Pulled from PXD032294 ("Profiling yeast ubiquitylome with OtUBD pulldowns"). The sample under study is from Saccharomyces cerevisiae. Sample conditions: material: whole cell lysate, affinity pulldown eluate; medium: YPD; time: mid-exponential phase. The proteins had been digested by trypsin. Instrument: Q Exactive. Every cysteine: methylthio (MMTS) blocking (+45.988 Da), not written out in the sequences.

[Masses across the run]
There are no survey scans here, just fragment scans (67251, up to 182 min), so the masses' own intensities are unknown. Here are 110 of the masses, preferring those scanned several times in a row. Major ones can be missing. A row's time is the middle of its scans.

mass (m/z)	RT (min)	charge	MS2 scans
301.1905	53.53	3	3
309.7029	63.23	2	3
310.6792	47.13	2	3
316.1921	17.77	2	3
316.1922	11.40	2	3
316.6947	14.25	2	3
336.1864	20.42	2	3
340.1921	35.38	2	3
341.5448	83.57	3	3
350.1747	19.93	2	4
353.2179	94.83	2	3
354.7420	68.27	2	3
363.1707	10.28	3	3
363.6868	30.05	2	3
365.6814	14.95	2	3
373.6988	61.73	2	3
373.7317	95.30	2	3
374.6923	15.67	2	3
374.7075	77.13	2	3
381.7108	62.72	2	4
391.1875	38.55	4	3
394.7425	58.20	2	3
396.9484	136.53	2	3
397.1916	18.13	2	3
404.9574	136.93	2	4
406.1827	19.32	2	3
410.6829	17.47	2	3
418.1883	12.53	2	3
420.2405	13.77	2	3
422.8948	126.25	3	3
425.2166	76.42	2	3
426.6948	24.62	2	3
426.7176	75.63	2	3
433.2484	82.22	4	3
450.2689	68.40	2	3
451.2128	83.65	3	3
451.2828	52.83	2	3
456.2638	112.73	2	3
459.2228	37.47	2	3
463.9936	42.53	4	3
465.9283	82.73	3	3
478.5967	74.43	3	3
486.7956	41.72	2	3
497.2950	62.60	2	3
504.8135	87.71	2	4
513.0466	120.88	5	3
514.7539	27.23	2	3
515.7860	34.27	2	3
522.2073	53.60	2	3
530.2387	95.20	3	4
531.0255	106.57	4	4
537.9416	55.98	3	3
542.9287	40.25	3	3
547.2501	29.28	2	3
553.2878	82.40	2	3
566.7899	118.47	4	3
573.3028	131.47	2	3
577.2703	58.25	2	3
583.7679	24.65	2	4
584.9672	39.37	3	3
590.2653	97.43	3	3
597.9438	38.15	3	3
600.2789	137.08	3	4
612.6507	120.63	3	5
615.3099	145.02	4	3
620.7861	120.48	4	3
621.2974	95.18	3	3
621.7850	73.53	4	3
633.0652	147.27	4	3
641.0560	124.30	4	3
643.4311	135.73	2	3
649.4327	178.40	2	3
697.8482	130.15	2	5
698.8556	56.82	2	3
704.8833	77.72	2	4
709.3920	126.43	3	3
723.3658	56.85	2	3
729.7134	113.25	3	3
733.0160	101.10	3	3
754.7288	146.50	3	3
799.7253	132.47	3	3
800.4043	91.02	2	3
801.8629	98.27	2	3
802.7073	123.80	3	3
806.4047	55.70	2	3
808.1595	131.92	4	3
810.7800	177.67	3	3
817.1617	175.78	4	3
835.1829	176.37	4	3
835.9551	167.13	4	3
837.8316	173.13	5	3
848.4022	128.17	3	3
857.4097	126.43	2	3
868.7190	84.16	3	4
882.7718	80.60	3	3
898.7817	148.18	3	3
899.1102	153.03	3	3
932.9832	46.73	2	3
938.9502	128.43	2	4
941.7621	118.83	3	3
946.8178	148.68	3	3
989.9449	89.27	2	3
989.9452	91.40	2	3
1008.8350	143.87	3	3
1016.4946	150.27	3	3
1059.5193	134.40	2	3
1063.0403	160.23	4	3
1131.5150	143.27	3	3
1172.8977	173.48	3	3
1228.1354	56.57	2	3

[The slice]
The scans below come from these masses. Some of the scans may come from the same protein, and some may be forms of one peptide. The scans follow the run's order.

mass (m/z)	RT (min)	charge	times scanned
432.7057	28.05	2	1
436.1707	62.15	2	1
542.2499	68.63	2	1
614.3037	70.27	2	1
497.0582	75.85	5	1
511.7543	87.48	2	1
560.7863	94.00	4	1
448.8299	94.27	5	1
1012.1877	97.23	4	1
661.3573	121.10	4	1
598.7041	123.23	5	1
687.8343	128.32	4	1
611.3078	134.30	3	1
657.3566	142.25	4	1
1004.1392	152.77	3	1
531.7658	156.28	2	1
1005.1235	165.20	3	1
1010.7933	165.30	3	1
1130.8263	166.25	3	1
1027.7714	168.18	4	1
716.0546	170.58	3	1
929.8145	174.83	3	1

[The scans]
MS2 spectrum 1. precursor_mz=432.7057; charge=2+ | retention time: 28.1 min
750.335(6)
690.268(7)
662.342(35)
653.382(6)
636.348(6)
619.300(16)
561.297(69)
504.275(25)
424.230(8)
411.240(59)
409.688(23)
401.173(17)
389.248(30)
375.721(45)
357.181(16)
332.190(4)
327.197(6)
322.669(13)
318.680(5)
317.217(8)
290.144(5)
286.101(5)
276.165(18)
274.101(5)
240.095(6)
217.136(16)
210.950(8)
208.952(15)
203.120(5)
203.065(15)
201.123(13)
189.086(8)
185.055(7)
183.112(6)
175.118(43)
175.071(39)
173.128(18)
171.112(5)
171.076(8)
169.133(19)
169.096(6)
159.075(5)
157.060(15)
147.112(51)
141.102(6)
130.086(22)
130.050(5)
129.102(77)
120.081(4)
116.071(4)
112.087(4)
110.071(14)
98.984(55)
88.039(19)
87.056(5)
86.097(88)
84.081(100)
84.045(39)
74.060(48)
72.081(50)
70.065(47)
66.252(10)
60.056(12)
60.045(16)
Top hit: DSTGDITR (0.99)
Peak labels: [(60.045, "imm. S"), (74.060, "imm. T"), (86.097, "imm. L/I"), (88.039, "a1"), (112.087, "imm. R-NH3"), (175.071, "a2"), (175.118, "y1"), (185.055, "b2-H2O"), (203.065, "b2"), (274.101, "internal TGD"), (276.165, "y2"), (286.101, "b3-H2O"), (322.669, "y6-H2O++"), (389.248, "y3"), (504.275, "y4"), (561.297, "y5"), (662.342, "y6")]

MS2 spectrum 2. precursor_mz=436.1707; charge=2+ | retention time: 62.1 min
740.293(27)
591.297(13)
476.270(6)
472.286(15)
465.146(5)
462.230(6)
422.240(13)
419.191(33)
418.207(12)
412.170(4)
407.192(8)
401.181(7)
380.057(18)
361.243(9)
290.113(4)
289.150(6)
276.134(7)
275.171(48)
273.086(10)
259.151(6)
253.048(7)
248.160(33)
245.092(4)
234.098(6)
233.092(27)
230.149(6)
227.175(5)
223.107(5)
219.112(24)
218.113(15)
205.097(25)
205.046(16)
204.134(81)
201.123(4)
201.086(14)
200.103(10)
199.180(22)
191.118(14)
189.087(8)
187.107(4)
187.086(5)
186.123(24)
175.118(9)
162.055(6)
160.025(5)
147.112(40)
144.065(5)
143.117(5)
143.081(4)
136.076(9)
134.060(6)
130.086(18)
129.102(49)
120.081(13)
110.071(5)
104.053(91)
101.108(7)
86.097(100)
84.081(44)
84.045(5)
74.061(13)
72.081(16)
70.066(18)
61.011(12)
Top hit: MCDDITK (0.99)
Peak labels: [(74.061, "imm. T"), (84.081, "imm. K-NH3"), (86.097, "imm. L/I"), (101.108, "imm. K"), (104.053, "imm. M"), (129.102, "y1-H2O"), (130.086, "y1-NH3"), (147.112, "y1"), (230.149, "y2-H2O"), (248.160, "y2"), (253.048, "a2"), (361.243, "y3"), (380.057, "internal CDD"), (476.270, "y4"), (591.297, "y5"), (740.293, "y6")]

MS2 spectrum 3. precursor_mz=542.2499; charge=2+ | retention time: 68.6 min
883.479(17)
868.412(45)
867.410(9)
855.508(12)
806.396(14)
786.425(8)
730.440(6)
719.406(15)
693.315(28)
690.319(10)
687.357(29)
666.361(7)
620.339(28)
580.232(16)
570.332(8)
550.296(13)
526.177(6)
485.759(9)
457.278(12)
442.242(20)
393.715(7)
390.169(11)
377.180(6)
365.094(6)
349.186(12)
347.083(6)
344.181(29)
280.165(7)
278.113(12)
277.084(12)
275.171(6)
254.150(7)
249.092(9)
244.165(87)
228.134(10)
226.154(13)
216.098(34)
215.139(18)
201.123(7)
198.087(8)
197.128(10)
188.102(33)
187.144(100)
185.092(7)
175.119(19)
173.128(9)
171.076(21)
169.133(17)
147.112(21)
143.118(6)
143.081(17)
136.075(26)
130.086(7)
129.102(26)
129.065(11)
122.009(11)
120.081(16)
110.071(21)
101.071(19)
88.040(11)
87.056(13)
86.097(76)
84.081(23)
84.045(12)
Top hit: NTCVYGGVPK (0.99)
Peak labels: [(84.081, "imm. K-NH3"), (87.056, "a1"), (129.102, "y1-H2O"), (130.086, "y1-NH3"), (136.075, "imm. Y"), (147.112, "y1"), (188.102, "a2"), (198.087, "b2-H2O"), (216.098, "b2"), (226.154, "y2-H2O"), (244.165, "y2"), (254.150, "internal GVP"), (278.113, "internal YGG"), (347.083, "b3-H2O"), (365.094, "b3"), (377.180, "internal VYGG"), (457.278, "y5"), (620.339, "y6"), (719.406, "y7"), (868.412, "y8")]

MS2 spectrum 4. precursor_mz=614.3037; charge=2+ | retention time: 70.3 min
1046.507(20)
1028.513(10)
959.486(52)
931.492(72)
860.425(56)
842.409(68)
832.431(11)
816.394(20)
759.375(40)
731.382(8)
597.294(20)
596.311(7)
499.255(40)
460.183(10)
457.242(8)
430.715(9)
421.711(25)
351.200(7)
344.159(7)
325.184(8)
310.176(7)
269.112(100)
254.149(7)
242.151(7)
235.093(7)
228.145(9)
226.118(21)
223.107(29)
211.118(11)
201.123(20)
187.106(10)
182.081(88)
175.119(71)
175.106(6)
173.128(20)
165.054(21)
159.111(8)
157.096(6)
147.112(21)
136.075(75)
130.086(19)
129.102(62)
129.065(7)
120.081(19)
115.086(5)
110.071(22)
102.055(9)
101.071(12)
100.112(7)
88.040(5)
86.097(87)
Top hit: ARPSSPYTVSY (0.99)
Peak labels: [(136.075, "imm. Y"), (159.111, "internal VS-CO"), (173.128, "internal TV-CO"), (182.081, "y1"), (187.106, "internal VS"), (201.123, "internal TV"), (211.118, "b2-NH3"), (228.145, "b2"), (269.112, "y2"), (421.711, "b8-H2O++"), (430.715, "b8++"), (499.255, "b5"), (596.311, "b6"), (731.382, "a7"), (759.375, "b7"), (832.431, "a8"), (842.409, "b8-H2O"), (860.425, "b8"), (931.492, "a9"), (959.486, "b9"), (1028.513, "b10-H2O")]

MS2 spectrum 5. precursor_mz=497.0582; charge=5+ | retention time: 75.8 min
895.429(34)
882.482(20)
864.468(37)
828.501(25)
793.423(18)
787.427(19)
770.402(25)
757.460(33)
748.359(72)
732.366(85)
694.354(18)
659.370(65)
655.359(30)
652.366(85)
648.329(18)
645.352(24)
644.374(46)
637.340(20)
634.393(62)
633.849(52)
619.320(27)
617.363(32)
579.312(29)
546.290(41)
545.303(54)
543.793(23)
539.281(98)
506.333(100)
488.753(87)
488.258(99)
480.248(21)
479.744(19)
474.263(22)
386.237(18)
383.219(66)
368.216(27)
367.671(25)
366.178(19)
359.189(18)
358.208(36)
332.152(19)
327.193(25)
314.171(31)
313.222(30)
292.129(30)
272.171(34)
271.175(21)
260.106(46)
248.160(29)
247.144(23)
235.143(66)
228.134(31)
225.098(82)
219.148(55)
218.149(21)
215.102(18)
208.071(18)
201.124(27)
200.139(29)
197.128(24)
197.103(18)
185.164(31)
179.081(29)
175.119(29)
Top hit: KGSITAAEDKHEFSQSIIYQTK (0.60)
Peak labels: [(235.143, "b5-H2O++"), (248.160, "y2"), (358.208, "y3-H2O"), (359.189, "y3-NH3"), (386.237, "b4"), (539.281, "y4"), (648.329, "b18+++"), (652.366, "y5"), (732.366, "y12-NH3++")]

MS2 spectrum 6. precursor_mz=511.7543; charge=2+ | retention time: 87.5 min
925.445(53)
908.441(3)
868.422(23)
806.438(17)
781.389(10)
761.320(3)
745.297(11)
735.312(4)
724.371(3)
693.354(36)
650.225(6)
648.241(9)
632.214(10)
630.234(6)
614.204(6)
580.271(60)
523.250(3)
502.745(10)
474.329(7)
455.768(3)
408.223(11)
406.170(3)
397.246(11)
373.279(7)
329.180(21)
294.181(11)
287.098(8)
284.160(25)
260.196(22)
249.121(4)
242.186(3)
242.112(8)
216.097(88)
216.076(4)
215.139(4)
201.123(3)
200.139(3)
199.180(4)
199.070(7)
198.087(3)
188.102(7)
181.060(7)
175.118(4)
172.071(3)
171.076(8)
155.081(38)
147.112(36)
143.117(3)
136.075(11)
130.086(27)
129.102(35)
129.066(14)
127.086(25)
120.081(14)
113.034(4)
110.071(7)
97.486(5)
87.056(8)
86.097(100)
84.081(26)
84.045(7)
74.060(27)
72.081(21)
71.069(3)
Top hit: PGSGCTTLLK (0.99)
Peak labels: [(74.060, "imm. T"), (84.081, "imm. K-NH3"), (86.097, "imm. L/I"), (127.086, "a2"), (129.102, "y1-H2O"), (130.086, "y1-NH3"), (147.112, "y1"), (155.081, "b2"), (215.139, "internal TL"), (242.112, "b3"), (242.186, "y2-H2O"), (260.196, "y2"), (373.279, "y3"), (474.329, "y4"), (502.745, "precursor-H2O++"), (632.214, "b7-H2O"), (650.225, "b7"), (724.371, "y6"), (745.297, "b8-H2O"), (781.389, "y7"), (868.422, "y8"), (925.445, "y9")]

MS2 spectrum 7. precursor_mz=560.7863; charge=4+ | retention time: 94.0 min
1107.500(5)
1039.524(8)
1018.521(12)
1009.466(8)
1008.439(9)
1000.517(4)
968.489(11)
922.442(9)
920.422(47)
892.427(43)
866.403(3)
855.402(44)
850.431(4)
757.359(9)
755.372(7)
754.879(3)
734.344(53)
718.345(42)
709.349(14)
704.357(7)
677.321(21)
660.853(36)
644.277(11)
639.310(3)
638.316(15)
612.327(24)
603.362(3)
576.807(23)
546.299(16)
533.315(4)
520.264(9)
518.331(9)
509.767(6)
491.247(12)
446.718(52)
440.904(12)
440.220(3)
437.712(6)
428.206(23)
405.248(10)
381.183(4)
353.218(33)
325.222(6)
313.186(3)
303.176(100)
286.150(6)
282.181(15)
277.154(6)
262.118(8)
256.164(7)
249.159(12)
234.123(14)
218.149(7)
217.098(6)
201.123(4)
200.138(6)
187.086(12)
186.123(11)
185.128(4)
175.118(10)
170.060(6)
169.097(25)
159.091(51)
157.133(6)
Top hit: YLREDGWPALAIHGDKDQR (0.99)
Peak labels: [(157.133, "internal AL-CO"), (159.091, "imm. W"), (169.097, "internal PA"), (175.118, "y1"), (185.128, "internal AL"), (249.159, "a2"), (256.164, "internal ALA"), (277.154, "b2"), (282.181, "internal PAL"), (286.150, "y2-NH3"), (303.176, "y2"), (353.218, "internal PALA"), (428.206, "y7++"), (440.904, "y12+++"), (520.264, "y9++"), (546.299, "y4"), (576.807, "y10++"), (603.362, "internal PALAIH"), (612.327, "y11++"), (660.853, "y12++"), (677.321, "b5"), (718.345, "y6"), (734.344, "b6"), (855.402, "y7"), (892.427, "a7"), (920.422, "b7"), (968.489, "y8"), (1039.524, "y9")]

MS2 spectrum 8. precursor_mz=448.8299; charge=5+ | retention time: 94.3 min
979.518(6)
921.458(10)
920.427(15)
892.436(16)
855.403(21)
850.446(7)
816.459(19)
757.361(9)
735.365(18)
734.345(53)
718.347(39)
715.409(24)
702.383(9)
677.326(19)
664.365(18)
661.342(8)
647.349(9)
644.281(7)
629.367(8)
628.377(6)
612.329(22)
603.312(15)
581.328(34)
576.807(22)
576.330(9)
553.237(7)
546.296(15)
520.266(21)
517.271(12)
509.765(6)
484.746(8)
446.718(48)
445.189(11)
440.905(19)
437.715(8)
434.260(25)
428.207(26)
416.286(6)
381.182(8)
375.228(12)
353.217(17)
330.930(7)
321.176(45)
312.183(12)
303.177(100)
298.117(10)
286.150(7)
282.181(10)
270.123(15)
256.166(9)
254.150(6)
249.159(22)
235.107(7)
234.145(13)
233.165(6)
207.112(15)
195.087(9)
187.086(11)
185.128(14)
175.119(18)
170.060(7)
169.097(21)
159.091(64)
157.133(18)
The same neutral mass as scan 7, in a different charge state and at about the same time. Recurring here: that scan's y4, y6, y7, y7++, y9++, y10++, y11++ and y12+++.
Top hit: YLREDGWPALAIHGDKDQR (0.99)
Peak labels: [(157.133, "internal AL-CO"), (159.091, "imm. W"), (169.097, "internal PA"), (175.119, "y1"), (185.128, "internal AL"), (195.087, "internal HG"), (249.159, "a2"), (256.166, "internal ALA"), (282.181, "internal PAL"), (286.150, "y2-NH3"), (303.177, "y2"), (353.217, "internal PALA"), (428.207, "y7++"), (440.905, "y12+++"), (484.746, "y8++"), (520.266, "y9++"), (546.296, "y4"), (576.807, "y10++"), (612.329, "y11++"), (677.326, "b5"), (718.347, "y6"), (734.345, "b6"), (855.403, "y7"), (892.436, "a7"), (920.427, "b7")]

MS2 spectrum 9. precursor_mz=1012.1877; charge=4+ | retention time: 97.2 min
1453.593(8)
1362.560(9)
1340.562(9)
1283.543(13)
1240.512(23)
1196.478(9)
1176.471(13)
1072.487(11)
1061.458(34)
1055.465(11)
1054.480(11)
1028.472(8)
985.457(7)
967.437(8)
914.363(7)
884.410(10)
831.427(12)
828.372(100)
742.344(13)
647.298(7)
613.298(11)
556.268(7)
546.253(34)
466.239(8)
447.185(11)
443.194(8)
Top hit: LNDNVNDVTSYSSASSSTENAADLHNYN(deam)GFDEHTEAR (0.85)
Peak labels: [(447.185, "y11+++"), (556.268, "b5"), (613.298, "y5"), (742.344, "y6"), (884.410, "b8"), (967.437, "b9-H2O"), (985.457, "b9"), (1054.480, "b10-H2O"), (1055.465, "b10-NH3"), (1061.458, "y9"), (1072.487, "b10"), (1176.471, "y10"), (1196.478, "y21++"), (1283.543, "y23++"), (1362.560, "y25++"), (1453.593, "y12")]

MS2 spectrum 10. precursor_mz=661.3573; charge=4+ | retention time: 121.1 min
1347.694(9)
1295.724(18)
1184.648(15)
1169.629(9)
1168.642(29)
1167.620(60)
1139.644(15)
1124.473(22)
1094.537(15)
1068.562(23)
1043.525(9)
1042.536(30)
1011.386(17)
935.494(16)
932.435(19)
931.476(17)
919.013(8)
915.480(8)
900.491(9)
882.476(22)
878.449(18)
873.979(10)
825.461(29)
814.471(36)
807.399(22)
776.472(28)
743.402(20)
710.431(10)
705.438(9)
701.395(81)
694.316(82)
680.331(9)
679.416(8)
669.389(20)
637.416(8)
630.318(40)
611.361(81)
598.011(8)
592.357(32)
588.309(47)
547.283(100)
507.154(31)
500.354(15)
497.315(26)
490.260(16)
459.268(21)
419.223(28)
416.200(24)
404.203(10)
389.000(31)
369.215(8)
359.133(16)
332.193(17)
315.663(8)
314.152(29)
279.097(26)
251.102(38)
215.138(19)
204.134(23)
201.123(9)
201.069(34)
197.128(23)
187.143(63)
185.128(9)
Top hit: RILNNVDGWVKPGTLTALM(ox)GASGAGK (0.99)
Peak labels: [(185.128, "internal AL"), (187.143, "internal TL-CO"), (197.128, "internal TL-H2O"), (204.134, "y2"), (215.138, "internal TL"), (332.193, "y4"), (359.133, "internal DGW"), (369.215, "internal PGTL"), (404.203, "y9++"), (419.223, "y5"), (490.260, "y6"), (497.315, "b4"), (547.283, "y7"), (588.309, "y13-H2O++"), (611.361, "b5"), (630.318, "y8-CH4SO"), (694.316, "y8"), (710.431, "b6"), (743.402, "y9-CH4SO"), (807.399, "y9"), (825.461, "b7"), (873.979, "b16-H2O++"), (878.449, "y10"), (882.476, "b8"), (900.491, "y19-H2O++"), (1068.562, "b9"), (1167.620, "b10"), (1295.724, "b11"), (1347.694, "y15")]

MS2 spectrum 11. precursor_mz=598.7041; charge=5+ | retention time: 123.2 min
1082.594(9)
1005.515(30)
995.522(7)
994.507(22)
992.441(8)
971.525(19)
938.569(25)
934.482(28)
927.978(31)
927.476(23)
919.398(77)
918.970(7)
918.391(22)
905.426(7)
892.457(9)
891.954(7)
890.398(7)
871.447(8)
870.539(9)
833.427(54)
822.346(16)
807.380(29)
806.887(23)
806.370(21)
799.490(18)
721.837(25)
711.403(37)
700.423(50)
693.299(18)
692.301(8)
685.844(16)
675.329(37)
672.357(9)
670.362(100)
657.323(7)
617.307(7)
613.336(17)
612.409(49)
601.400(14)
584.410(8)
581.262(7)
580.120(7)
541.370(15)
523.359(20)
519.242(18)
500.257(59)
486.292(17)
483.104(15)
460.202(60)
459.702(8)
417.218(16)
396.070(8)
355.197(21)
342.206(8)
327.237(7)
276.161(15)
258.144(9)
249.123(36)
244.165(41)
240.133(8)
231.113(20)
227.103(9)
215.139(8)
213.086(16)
Top hit: IKGVDRESYANHLAEVAMATYGLSHTR (0.90)
Peak labels: [(240.133, "internal GLS-H2O"), (258.144, "internal GLS"), (417.218, "y7++"), (500.257, "y4"), (613.336, "y5"), (617.307, "b11++"), (670.362, "y6"), (685.844, "b12++"), (833.427, "y7"), (891.954, "b16++"), (892.457, "b16++ 13C"), (918.970, "b17-NH3++"), (927.476, "b17++"), (927.978, "b17++ 13C"), (934.482, "y8"), (1005.515, "y9")]

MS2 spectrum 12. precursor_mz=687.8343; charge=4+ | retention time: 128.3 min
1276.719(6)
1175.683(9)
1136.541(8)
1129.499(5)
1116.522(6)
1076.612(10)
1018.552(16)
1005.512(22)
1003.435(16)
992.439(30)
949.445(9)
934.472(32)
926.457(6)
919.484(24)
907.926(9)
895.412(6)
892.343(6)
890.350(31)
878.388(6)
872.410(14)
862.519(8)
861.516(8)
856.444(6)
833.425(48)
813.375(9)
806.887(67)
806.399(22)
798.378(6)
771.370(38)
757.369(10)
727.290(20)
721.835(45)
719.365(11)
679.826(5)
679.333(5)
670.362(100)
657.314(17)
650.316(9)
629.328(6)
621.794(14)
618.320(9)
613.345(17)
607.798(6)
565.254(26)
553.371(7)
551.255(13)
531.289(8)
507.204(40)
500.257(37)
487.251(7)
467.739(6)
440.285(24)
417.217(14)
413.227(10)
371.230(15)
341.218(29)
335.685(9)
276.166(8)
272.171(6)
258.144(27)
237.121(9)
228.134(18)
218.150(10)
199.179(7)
Compared with scan 11, this peptide measures about 241.18 Da lighter. Shared peaks include that scan's y4, y5, y6, y7, y7++, y8 and y9. Shifted by that mass, divided by the ion's charge: scan 11's b12++ to 565.254 (b10++ here), b16++ to 771.370 (b14++ here), b17++ to 806.887 (b15++ here).
Top hit: GVDRESYANHLAEVAMATYGLSHTR (0.99)
Peak labels: [(258.144, "internal GLS"), (276.166, "y2"), (335.685, "y6++"), (413.227, "y3"), (417.217, "y7++"), (467.739, "y8++"), (500.257, "y4"), (565.254, "b10++"), (613.345, "y5"), (621.794, "b11++"), (657.314, "b12++"), (670.362, "y6"), (721.835, "b13++"), (771.370, "b14++"), (798.378, "b15-NH3++"), (806.887, "b15++"), (833.425, "y7"), (872.410, "b16++"), (907.926, "b17++"), (934.472, "y8"), (949.445, "b18-H2O++"), (992.439, "b9"), (1005.512, "y9"), (1116.522, "b21-NH3++"), (1129.499, "b10"), (1136.541, "y10")]

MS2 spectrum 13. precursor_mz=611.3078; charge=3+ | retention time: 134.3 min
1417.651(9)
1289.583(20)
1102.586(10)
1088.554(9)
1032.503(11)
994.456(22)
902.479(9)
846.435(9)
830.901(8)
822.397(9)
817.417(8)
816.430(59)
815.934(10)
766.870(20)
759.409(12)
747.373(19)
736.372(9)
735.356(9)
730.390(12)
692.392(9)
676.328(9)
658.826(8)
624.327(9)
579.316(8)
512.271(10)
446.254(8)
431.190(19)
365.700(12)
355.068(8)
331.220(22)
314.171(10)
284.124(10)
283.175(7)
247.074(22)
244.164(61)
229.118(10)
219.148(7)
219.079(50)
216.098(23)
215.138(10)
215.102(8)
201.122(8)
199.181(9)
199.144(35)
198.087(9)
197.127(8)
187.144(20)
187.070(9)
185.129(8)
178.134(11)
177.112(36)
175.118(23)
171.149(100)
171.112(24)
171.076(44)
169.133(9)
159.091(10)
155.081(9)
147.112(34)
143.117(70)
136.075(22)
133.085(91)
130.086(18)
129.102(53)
Top hit: AVQSELDWMERELPK picked at isotope +1 (0.99)
Peak labels: [(129.102, "y1-H2O"), (130.086, "y1-NH3"), (143.117, "a2"), (147.112, "y1"), (159.091, "imm. W"), (171.112, "b2"), (244.164, "y2"), (658.826, "y10++"), (766.870, "y12++"), (822.397, "y13-NH3++"), (830.901, "y13++"), (902.479, "y7"), (1088.554, "y8")]

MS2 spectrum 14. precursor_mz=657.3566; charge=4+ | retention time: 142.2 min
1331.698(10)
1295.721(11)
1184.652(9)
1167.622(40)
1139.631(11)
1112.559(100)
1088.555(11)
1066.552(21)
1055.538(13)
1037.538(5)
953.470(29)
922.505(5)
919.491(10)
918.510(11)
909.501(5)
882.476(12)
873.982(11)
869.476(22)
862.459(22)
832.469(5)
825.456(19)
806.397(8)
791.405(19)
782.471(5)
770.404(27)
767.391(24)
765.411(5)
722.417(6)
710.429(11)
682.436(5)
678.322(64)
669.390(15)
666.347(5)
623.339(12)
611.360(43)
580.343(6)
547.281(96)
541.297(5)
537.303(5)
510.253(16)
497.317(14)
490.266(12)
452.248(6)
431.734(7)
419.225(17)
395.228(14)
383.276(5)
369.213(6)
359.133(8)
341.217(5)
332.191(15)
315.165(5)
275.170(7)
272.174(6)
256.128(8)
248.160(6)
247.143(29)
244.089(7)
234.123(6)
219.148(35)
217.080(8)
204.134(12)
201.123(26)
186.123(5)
Compared with scan 10, this peptide measures about 16.00 Da lighter. Shared peaks include scan 10's b8, b10, b11, y2, y4, y5, y6 and y7. Shifted by that mass: that scan's y8 to 678.322, y9 to 791.405, y15 to 1331.698.
Top hit: RILNNVDGWVKPGTLTALMGASGAGK (0.99)
Peak labels: [(186.123, "y2-H2O"), (204.134, "y2"), (256.128, "internal PGT"), (275.170, "y3"), (315.165, "y4-NH3"), (332.191, "y4"), (341.217, "internal ILN"), (359.133, "internal DGW"), (369.213, "internal PGTL"), (383.276, "b3"), (419.225, "y5"), (490.266, "y6"), (497.317, "b4"), (541.297, "internal PGTLTA"), (547.281, "y7"), (611.360, "b5"), (666.347, "y15++"), (678.322, "y8"), (682.436, "a6"), (710.429, "b6"), (791.405, "y9"), (825.456, "b7"), (832.469, "b15++"), (873.982, "b16-H2O++"), (882.476, "b8"), (909.501, "b17-H2O++"), (918.510, "b17++"), (1139.631, "a10"), (1167.622, "b10"), (1295.721, "b11"), (1331.698, "y15")]

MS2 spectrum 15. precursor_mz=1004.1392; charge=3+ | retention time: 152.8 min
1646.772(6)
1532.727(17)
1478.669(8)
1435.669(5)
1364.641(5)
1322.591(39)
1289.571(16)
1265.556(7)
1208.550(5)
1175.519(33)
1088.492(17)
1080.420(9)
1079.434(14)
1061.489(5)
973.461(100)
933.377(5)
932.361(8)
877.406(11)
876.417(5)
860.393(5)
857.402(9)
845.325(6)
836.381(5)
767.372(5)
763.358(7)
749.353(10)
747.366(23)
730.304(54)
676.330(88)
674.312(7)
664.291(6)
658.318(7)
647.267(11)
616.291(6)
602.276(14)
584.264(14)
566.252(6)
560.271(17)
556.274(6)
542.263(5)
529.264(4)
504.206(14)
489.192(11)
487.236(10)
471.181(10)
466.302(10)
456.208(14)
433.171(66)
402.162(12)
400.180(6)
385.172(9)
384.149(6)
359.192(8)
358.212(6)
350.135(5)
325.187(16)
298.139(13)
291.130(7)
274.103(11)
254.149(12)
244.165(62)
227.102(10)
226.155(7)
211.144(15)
Top hit: SDAQSIFSSGVEGVNPIFSDPEAPGYDPK (0.99)
Peak labels: [(211.144, "internal PI"), (226.155, "y2-H2O"), (227.102, "internal PE"), (244.165, "y2"), (274.103, "b3"), (298.139, "internal PEA"), (325.187, "internal NPI"), (350.135, "internal FSD"), (358.212, "internal PIF"), (359.192, "y3"), (384.149, "b4-H2O"), (400.180, "internal EGVN"), (402.162, "b4"), (433.171, "internal PGYD"), (471.181, "b5-H2O"), (487.236, "y9++"), (489.192, "b5"), (560.271, "internal PIFSD"), (584.264, "b6-H2O"), (602.276, "b6"), (658.318, "y6-H2O"), (676.330, "y6"), (747.366, "y7"), (749.353, "b7"), (836.381, "b8"), (876.417, "y8"), (973.461, "y9"), (1061.489, "b11-H2O"), (1088.492, "y10"), (1175.519, "y11"), (1208.550, "b12"), (1265.556, "b13"), (1322.591, "y12"), (1364.641, "b14"), (1435.669, "y13"), (1478.669, "b15"), (1532.727, "y14"), (1646.772, "y15")]

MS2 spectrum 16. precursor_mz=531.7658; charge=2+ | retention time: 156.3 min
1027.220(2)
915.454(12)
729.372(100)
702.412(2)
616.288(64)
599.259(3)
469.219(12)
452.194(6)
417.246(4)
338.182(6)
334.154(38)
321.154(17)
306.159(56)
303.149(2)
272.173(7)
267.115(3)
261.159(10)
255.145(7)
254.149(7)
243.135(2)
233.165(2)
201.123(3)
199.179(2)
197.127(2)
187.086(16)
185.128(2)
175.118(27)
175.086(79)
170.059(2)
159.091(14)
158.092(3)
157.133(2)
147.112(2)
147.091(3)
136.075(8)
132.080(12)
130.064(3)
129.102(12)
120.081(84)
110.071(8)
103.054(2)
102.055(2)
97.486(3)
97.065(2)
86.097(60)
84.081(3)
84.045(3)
Top hit: FWIFMYR (0.99)
Peak labels: [(86.097, "imm. L/I"), (120.081, "imm. F"), (136.075, "imm. Y"), (158.092, "y1-NH3"), (159.091, "imm. W"), (175.118, "y1"), (233.165, "internal IF-CO"), (261.159, "internal IF"), (306.159, "a2"), (321.154, "y2-NH3"), (334.154, "b2"), (338.182, "y2"), (452.194, "y3-NH3"), (469.219, "y3"), (599.259, "y4-NH3"), (616.288, "y4"), (729.372, "y5"), (915.454, "y6")]

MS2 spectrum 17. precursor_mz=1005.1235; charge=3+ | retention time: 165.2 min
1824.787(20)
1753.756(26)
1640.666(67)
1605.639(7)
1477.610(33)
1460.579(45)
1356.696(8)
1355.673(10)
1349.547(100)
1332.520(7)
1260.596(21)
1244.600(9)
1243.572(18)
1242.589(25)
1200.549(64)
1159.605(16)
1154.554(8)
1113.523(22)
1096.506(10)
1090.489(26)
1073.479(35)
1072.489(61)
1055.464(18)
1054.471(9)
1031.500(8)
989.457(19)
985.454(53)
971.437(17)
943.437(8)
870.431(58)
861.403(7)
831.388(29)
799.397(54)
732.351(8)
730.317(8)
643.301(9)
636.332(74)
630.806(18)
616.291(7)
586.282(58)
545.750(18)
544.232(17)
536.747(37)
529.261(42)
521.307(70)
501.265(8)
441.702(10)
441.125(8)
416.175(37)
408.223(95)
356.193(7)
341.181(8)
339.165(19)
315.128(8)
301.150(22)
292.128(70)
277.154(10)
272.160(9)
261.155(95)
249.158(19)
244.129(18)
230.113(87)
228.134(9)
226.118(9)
Top hit: TQADISNTSATVAIYQCSQDAYDLFNK (0.99)
Peak labels: [(230.113, "b2"), (244.129, "y2-NH3"), (249.158, "internal IY-CO"), (261.155, "y2"), (272.160, "internal ATV"), (277.154, "internal IY"), (292.128, "internal YQ"), (301.150, "b3"), (315.128, "internal QAD"), (408.223, "y3"), (416.175, "b4"), (441.125, "internal YQC"), (501.265, "a5"), (521.307, "y4"), (529.261, "b5"), (616.291, "b6"), (636.332, "y5"), (799.397, "y6"), (831.388, "b8"), (870.431, "y7"), (971.437, "b10-H2O"), (985.454, "y8"), (989.457, "b10"), (1072.489, "b11-H2O"), (1073.479, "b11-NH3"), (1090.489, "b11"), (1113.523, "y9"), (1200.549, "y10"), (1242.589, "b13-H2O"), (1243.572, "b13-NH3"), (1260.596, "b13"), (1332.520, "y11-NH3"), (1349.547, "y11"), (1355.673, "b14-H2O"), (1460.579, "y12-NH3"), (1477.610, "y12"), (1640.666, "y13"), (1753.756, "y14"), (1824.787, "y15")]

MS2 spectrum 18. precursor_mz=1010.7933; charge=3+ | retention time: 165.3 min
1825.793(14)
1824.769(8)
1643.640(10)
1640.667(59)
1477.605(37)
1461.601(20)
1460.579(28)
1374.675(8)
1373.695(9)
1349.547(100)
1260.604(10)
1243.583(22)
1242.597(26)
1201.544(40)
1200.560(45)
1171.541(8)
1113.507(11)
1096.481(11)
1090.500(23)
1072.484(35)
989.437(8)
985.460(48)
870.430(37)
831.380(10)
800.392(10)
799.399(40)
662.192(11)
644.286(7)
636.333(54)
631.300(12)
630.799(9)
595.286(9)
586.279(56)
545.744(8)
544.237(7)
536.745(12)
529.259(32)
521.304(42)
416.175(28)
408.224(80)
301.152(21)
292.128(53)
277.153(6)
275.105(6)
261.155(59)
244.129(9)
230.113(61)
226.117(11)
Top hit: TQADISNTSATVAIYQCSQQAYDLFDK picked at isotope +3 (0.25) or TQADISNTSATVAIYQCSQ(deam)QAYDLFDK picked at isotope +2 (0.20) or TQADISNTSATVAIYQ(deam)CSQQAYDLFDK picked at isotope +2 (0.20) or TQADISNTSATVAIYQCSQQ(deam)AYDLFDK picked at isotope +2 (0.20)
The extra dalton could be deamidation or an isotope peak.
Peak labels (first sequence): [(230.113, "b2"), (244.129, "y2-H2O"), (301.152, "b3"), (416.175, "b4"), (529.259, "b5"), (800.392, "y6"), (831.380, "b8"), (989.437, "b10"), (1072.484, "b11-H2O"), (1090.500, "b11"), (1171.541, "b12-H2O"), (1242.597, "b13-H2O"), (1243.583, "b13-NH3"), (1260.604, "b13"), (1373.695, "b14")]

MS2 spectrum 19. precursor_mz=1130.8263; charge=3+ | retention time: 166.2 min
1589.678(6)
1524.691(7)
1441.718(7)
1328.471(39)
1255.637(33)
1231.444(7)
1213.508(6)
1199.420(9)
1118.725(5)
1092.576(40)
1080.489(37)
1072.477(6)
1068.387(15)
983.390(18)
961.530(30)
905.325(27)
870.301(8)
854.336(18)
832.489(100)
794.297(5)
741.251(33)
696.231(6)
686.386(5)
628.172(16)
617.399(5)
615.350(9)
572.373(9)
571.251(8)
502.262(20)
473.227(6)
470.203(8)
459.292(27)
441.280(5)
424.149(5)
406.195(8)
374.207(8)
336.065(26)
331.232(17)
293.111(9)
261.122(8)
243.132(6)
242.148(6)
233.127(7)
Top hit: CADYELLEFTPPSGMTCGQYMEPYLQLAK (0.90)
Peak labels: [(233.127, "internal PY-CO"), (242.148, "internal LQ"), (243.132, "internal EL"), (261.122, "internal PY"), (293.111, "internal YE"), (331.232, "y3"), (336.065, "b3"), (374.207, "internal PYL"), (406.195, "internal YEL"), (424.149, "internal YME"), (441.280, "y4-H2O"), (459.292, "y4"), (470.203, "internal PPSGM"), (502.262, "internal PYLQ"), (571.251, "internal PPSGMT"), (572.373, "y5"), (615.350, "internal PYLQL"), (628.172, "b5"), (686.386, "internal PYLQLA"), (741.251, "b6"), (832.489, "y7"), (854.336, "b7"), (961.530, "y8"), (983.390, "b8"), (1080.489, "y19++"), (1092.576, "y9"), (1213.508, "b10-H2O"), (1255.637, "y10")]

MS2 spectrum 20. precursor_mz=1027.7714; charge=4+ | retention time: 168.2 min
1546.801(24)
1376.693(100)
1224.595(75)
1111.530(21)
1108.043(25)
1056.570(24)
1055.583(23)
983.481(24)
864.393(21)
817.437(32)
Top hit: LKGEEFITSVSQNLISFFTSSQSSLPSSLKDSTGDITR picked at isotope +1 (0.45) or LKGEEFITSVSQN(deam)LISFFTSSQSSLPSSLKDSTGDITR (0.10)
The extra dalton could be deamidation or an isotope peak.
Peak labels (first sequence): [(817.437, "b7"), (864.393, "y8"), (983.481, "y19++"), (1224.595, "y23++"), (1376.693, "y13"), (1546.801, "b14")]

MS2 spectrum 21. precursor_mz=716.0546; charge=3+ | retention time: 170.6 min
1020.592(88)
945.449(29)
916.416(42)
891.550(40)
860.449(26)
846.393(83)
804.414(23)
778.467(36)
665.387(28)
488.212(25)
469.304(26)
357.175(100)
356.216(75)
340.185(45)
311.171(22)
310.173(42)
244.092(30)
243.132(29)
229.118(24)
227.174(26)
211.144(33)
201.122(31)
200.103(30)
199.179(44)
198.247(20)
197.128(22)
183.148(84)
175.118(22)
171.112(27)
Top hit: IDQLMNSNPLEIIELIYK (0.90)
Peak labels: [(201.122, "a2"), (229.118, "b2"), (310.173, "y2"), (340.185, "internal PLE"), (356.216, "internal LEI"), (357.175, "b3"), (488.212, "internal DQLM"), (665.387, "y5"), (778.467, "y6"), (891.550, "y7"), (916.416, "b8"), (1020.592, "y8")]

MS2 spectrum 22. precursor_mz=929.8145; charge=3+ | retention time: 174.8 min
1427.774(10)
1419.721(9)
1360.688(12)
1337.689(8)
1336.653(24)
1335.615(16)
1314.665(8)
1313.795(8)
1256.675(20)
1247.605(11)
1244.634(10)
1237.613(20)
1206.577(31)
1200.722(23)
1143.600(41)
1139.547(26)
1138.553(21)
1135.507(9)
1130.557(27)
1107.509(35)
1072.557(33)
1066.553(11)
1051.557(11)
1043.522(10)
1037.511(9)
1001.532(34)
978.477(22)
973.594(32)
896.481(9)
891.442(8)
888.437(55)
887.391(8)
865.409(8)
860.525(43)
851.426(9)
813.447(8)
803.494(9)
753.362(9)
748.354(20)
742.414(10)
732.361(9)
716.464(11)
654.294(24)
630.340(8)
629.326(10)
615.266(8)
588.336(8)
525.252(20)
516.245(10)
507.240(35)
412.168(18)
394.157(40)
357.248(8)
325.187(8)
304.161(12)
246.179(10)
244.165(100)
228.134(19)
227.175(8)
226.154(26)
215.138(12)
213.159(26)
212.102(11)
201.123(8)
Top hit: TLSEAM(ox)VPASMLLLALSM(ox)YTGFAIPK (0.70) or TLSEAMVPASM(ox)LLLALSM(ox)YTGFAIPK (0.20)
These differ only in where the modification sits.
Peak labels (first sequence): [(215.138, "b2"), (226.154, "y2-H2O"), (244.165, "y2"), (357.248, "y3"), (748.354, "b7"), (896.481, "y8"), (1043.522, "y9"), (1066.553, "y10-CH4SO"), (1130.557, "y10"), (1143.600, "y21++"), (1247.605, "b12"), (1314.665, "y12"), (1360.688, "b13"), (1427.774, "y13")]

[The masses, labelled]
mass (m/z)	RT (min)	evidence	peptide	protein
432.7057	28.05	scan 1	DSTGDITR	SEC5
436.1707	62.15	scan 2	MCDDITK	DBP2
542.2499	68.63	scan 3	NTCVYGGVPK	DBP2
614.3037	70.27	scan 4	ARPSSPYTVSY	PDR5
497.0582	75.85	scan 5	KGSITAAEDKHEFSQSIIYQTK (uncertain)	PDR5, if the peptide is right
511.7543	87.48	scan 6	PGSGCTTLLK	PDR5 (or a close relative)
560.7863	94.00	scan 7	YLREDGWPALAIHGDKDQR	DBP2
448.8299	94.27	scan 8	YLREDGWPALAIHGDKDQR	DBP2
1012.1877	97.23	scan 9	LNDNVNDVTSYSSASSSTENAADLHNYN(deam)GFDEHTEAR	PDR5 (or a close relative)
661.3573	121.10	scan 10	RILNNVDGWVKPGTLTALM(ox)GASGAGK	PDR5 (or a close relative)
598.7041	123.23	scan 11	IKGVDRESYANHLAEVAMATYGLSHTR	PDR5
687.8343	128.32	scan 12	GVDRESYANHLAEVAMATYGLSHTR	PDR5
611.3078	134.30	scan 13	AVQSELDWMERELPK picked at isotope +1	PDR5
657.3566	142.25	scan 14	RILNNVDGWVKPGTLTALMGASGAGK	PDR5 (or a close relative)
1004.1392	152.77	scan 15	SDAQSIFSSGVEGVNPIFSDPEAPGYDPK	PDR5
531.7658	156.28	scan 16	FWIFMYR	PDR5 (or a close relative)
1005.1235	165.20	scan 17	TQADISNTSATVAIYQCSQDAYDLFNK	PDR5
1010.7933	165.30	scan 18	TQADISNTSATVAIYQCSQQAYDLFDK picked at isotope +3 (uncertain)	a variant or close relative of PDR5
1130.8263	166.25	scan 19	CADYELLEFTPPSGMTCGQYMEPYLQLAK	PDR5
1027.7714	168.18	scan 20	LKGEEFITSVSQNLISFFTSSQSSLPSSLKDSTGDITR picked at isotope +1 (only a guess)	SEC5, if the peptide is right
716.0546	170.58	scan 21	IDQLMNSNPLEIIELIYK	COG5
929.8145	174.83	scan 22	TLSEAM(ox)VPASMLLLALSM(ox)YTGFAIPK (site uncertain)	PDR5

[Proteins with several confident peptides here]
- Scans 2, 3, 7 and 8: 3 peptides of ATP-dependent RNA helicase DBP2 (DBP2, P24783). These scans cover residues 217-226 and 372-397 of its 546 residues.
- Scans 4, 6, 9, 10, 11, 12, 13, 14, 15, 16, 17, 18, 19 and 22: 13 peptides of Pleiotropic ABC efflux transporter of multiple drugs (PDR5, P33302) or of its close relatives. Scan 5 may belong here too.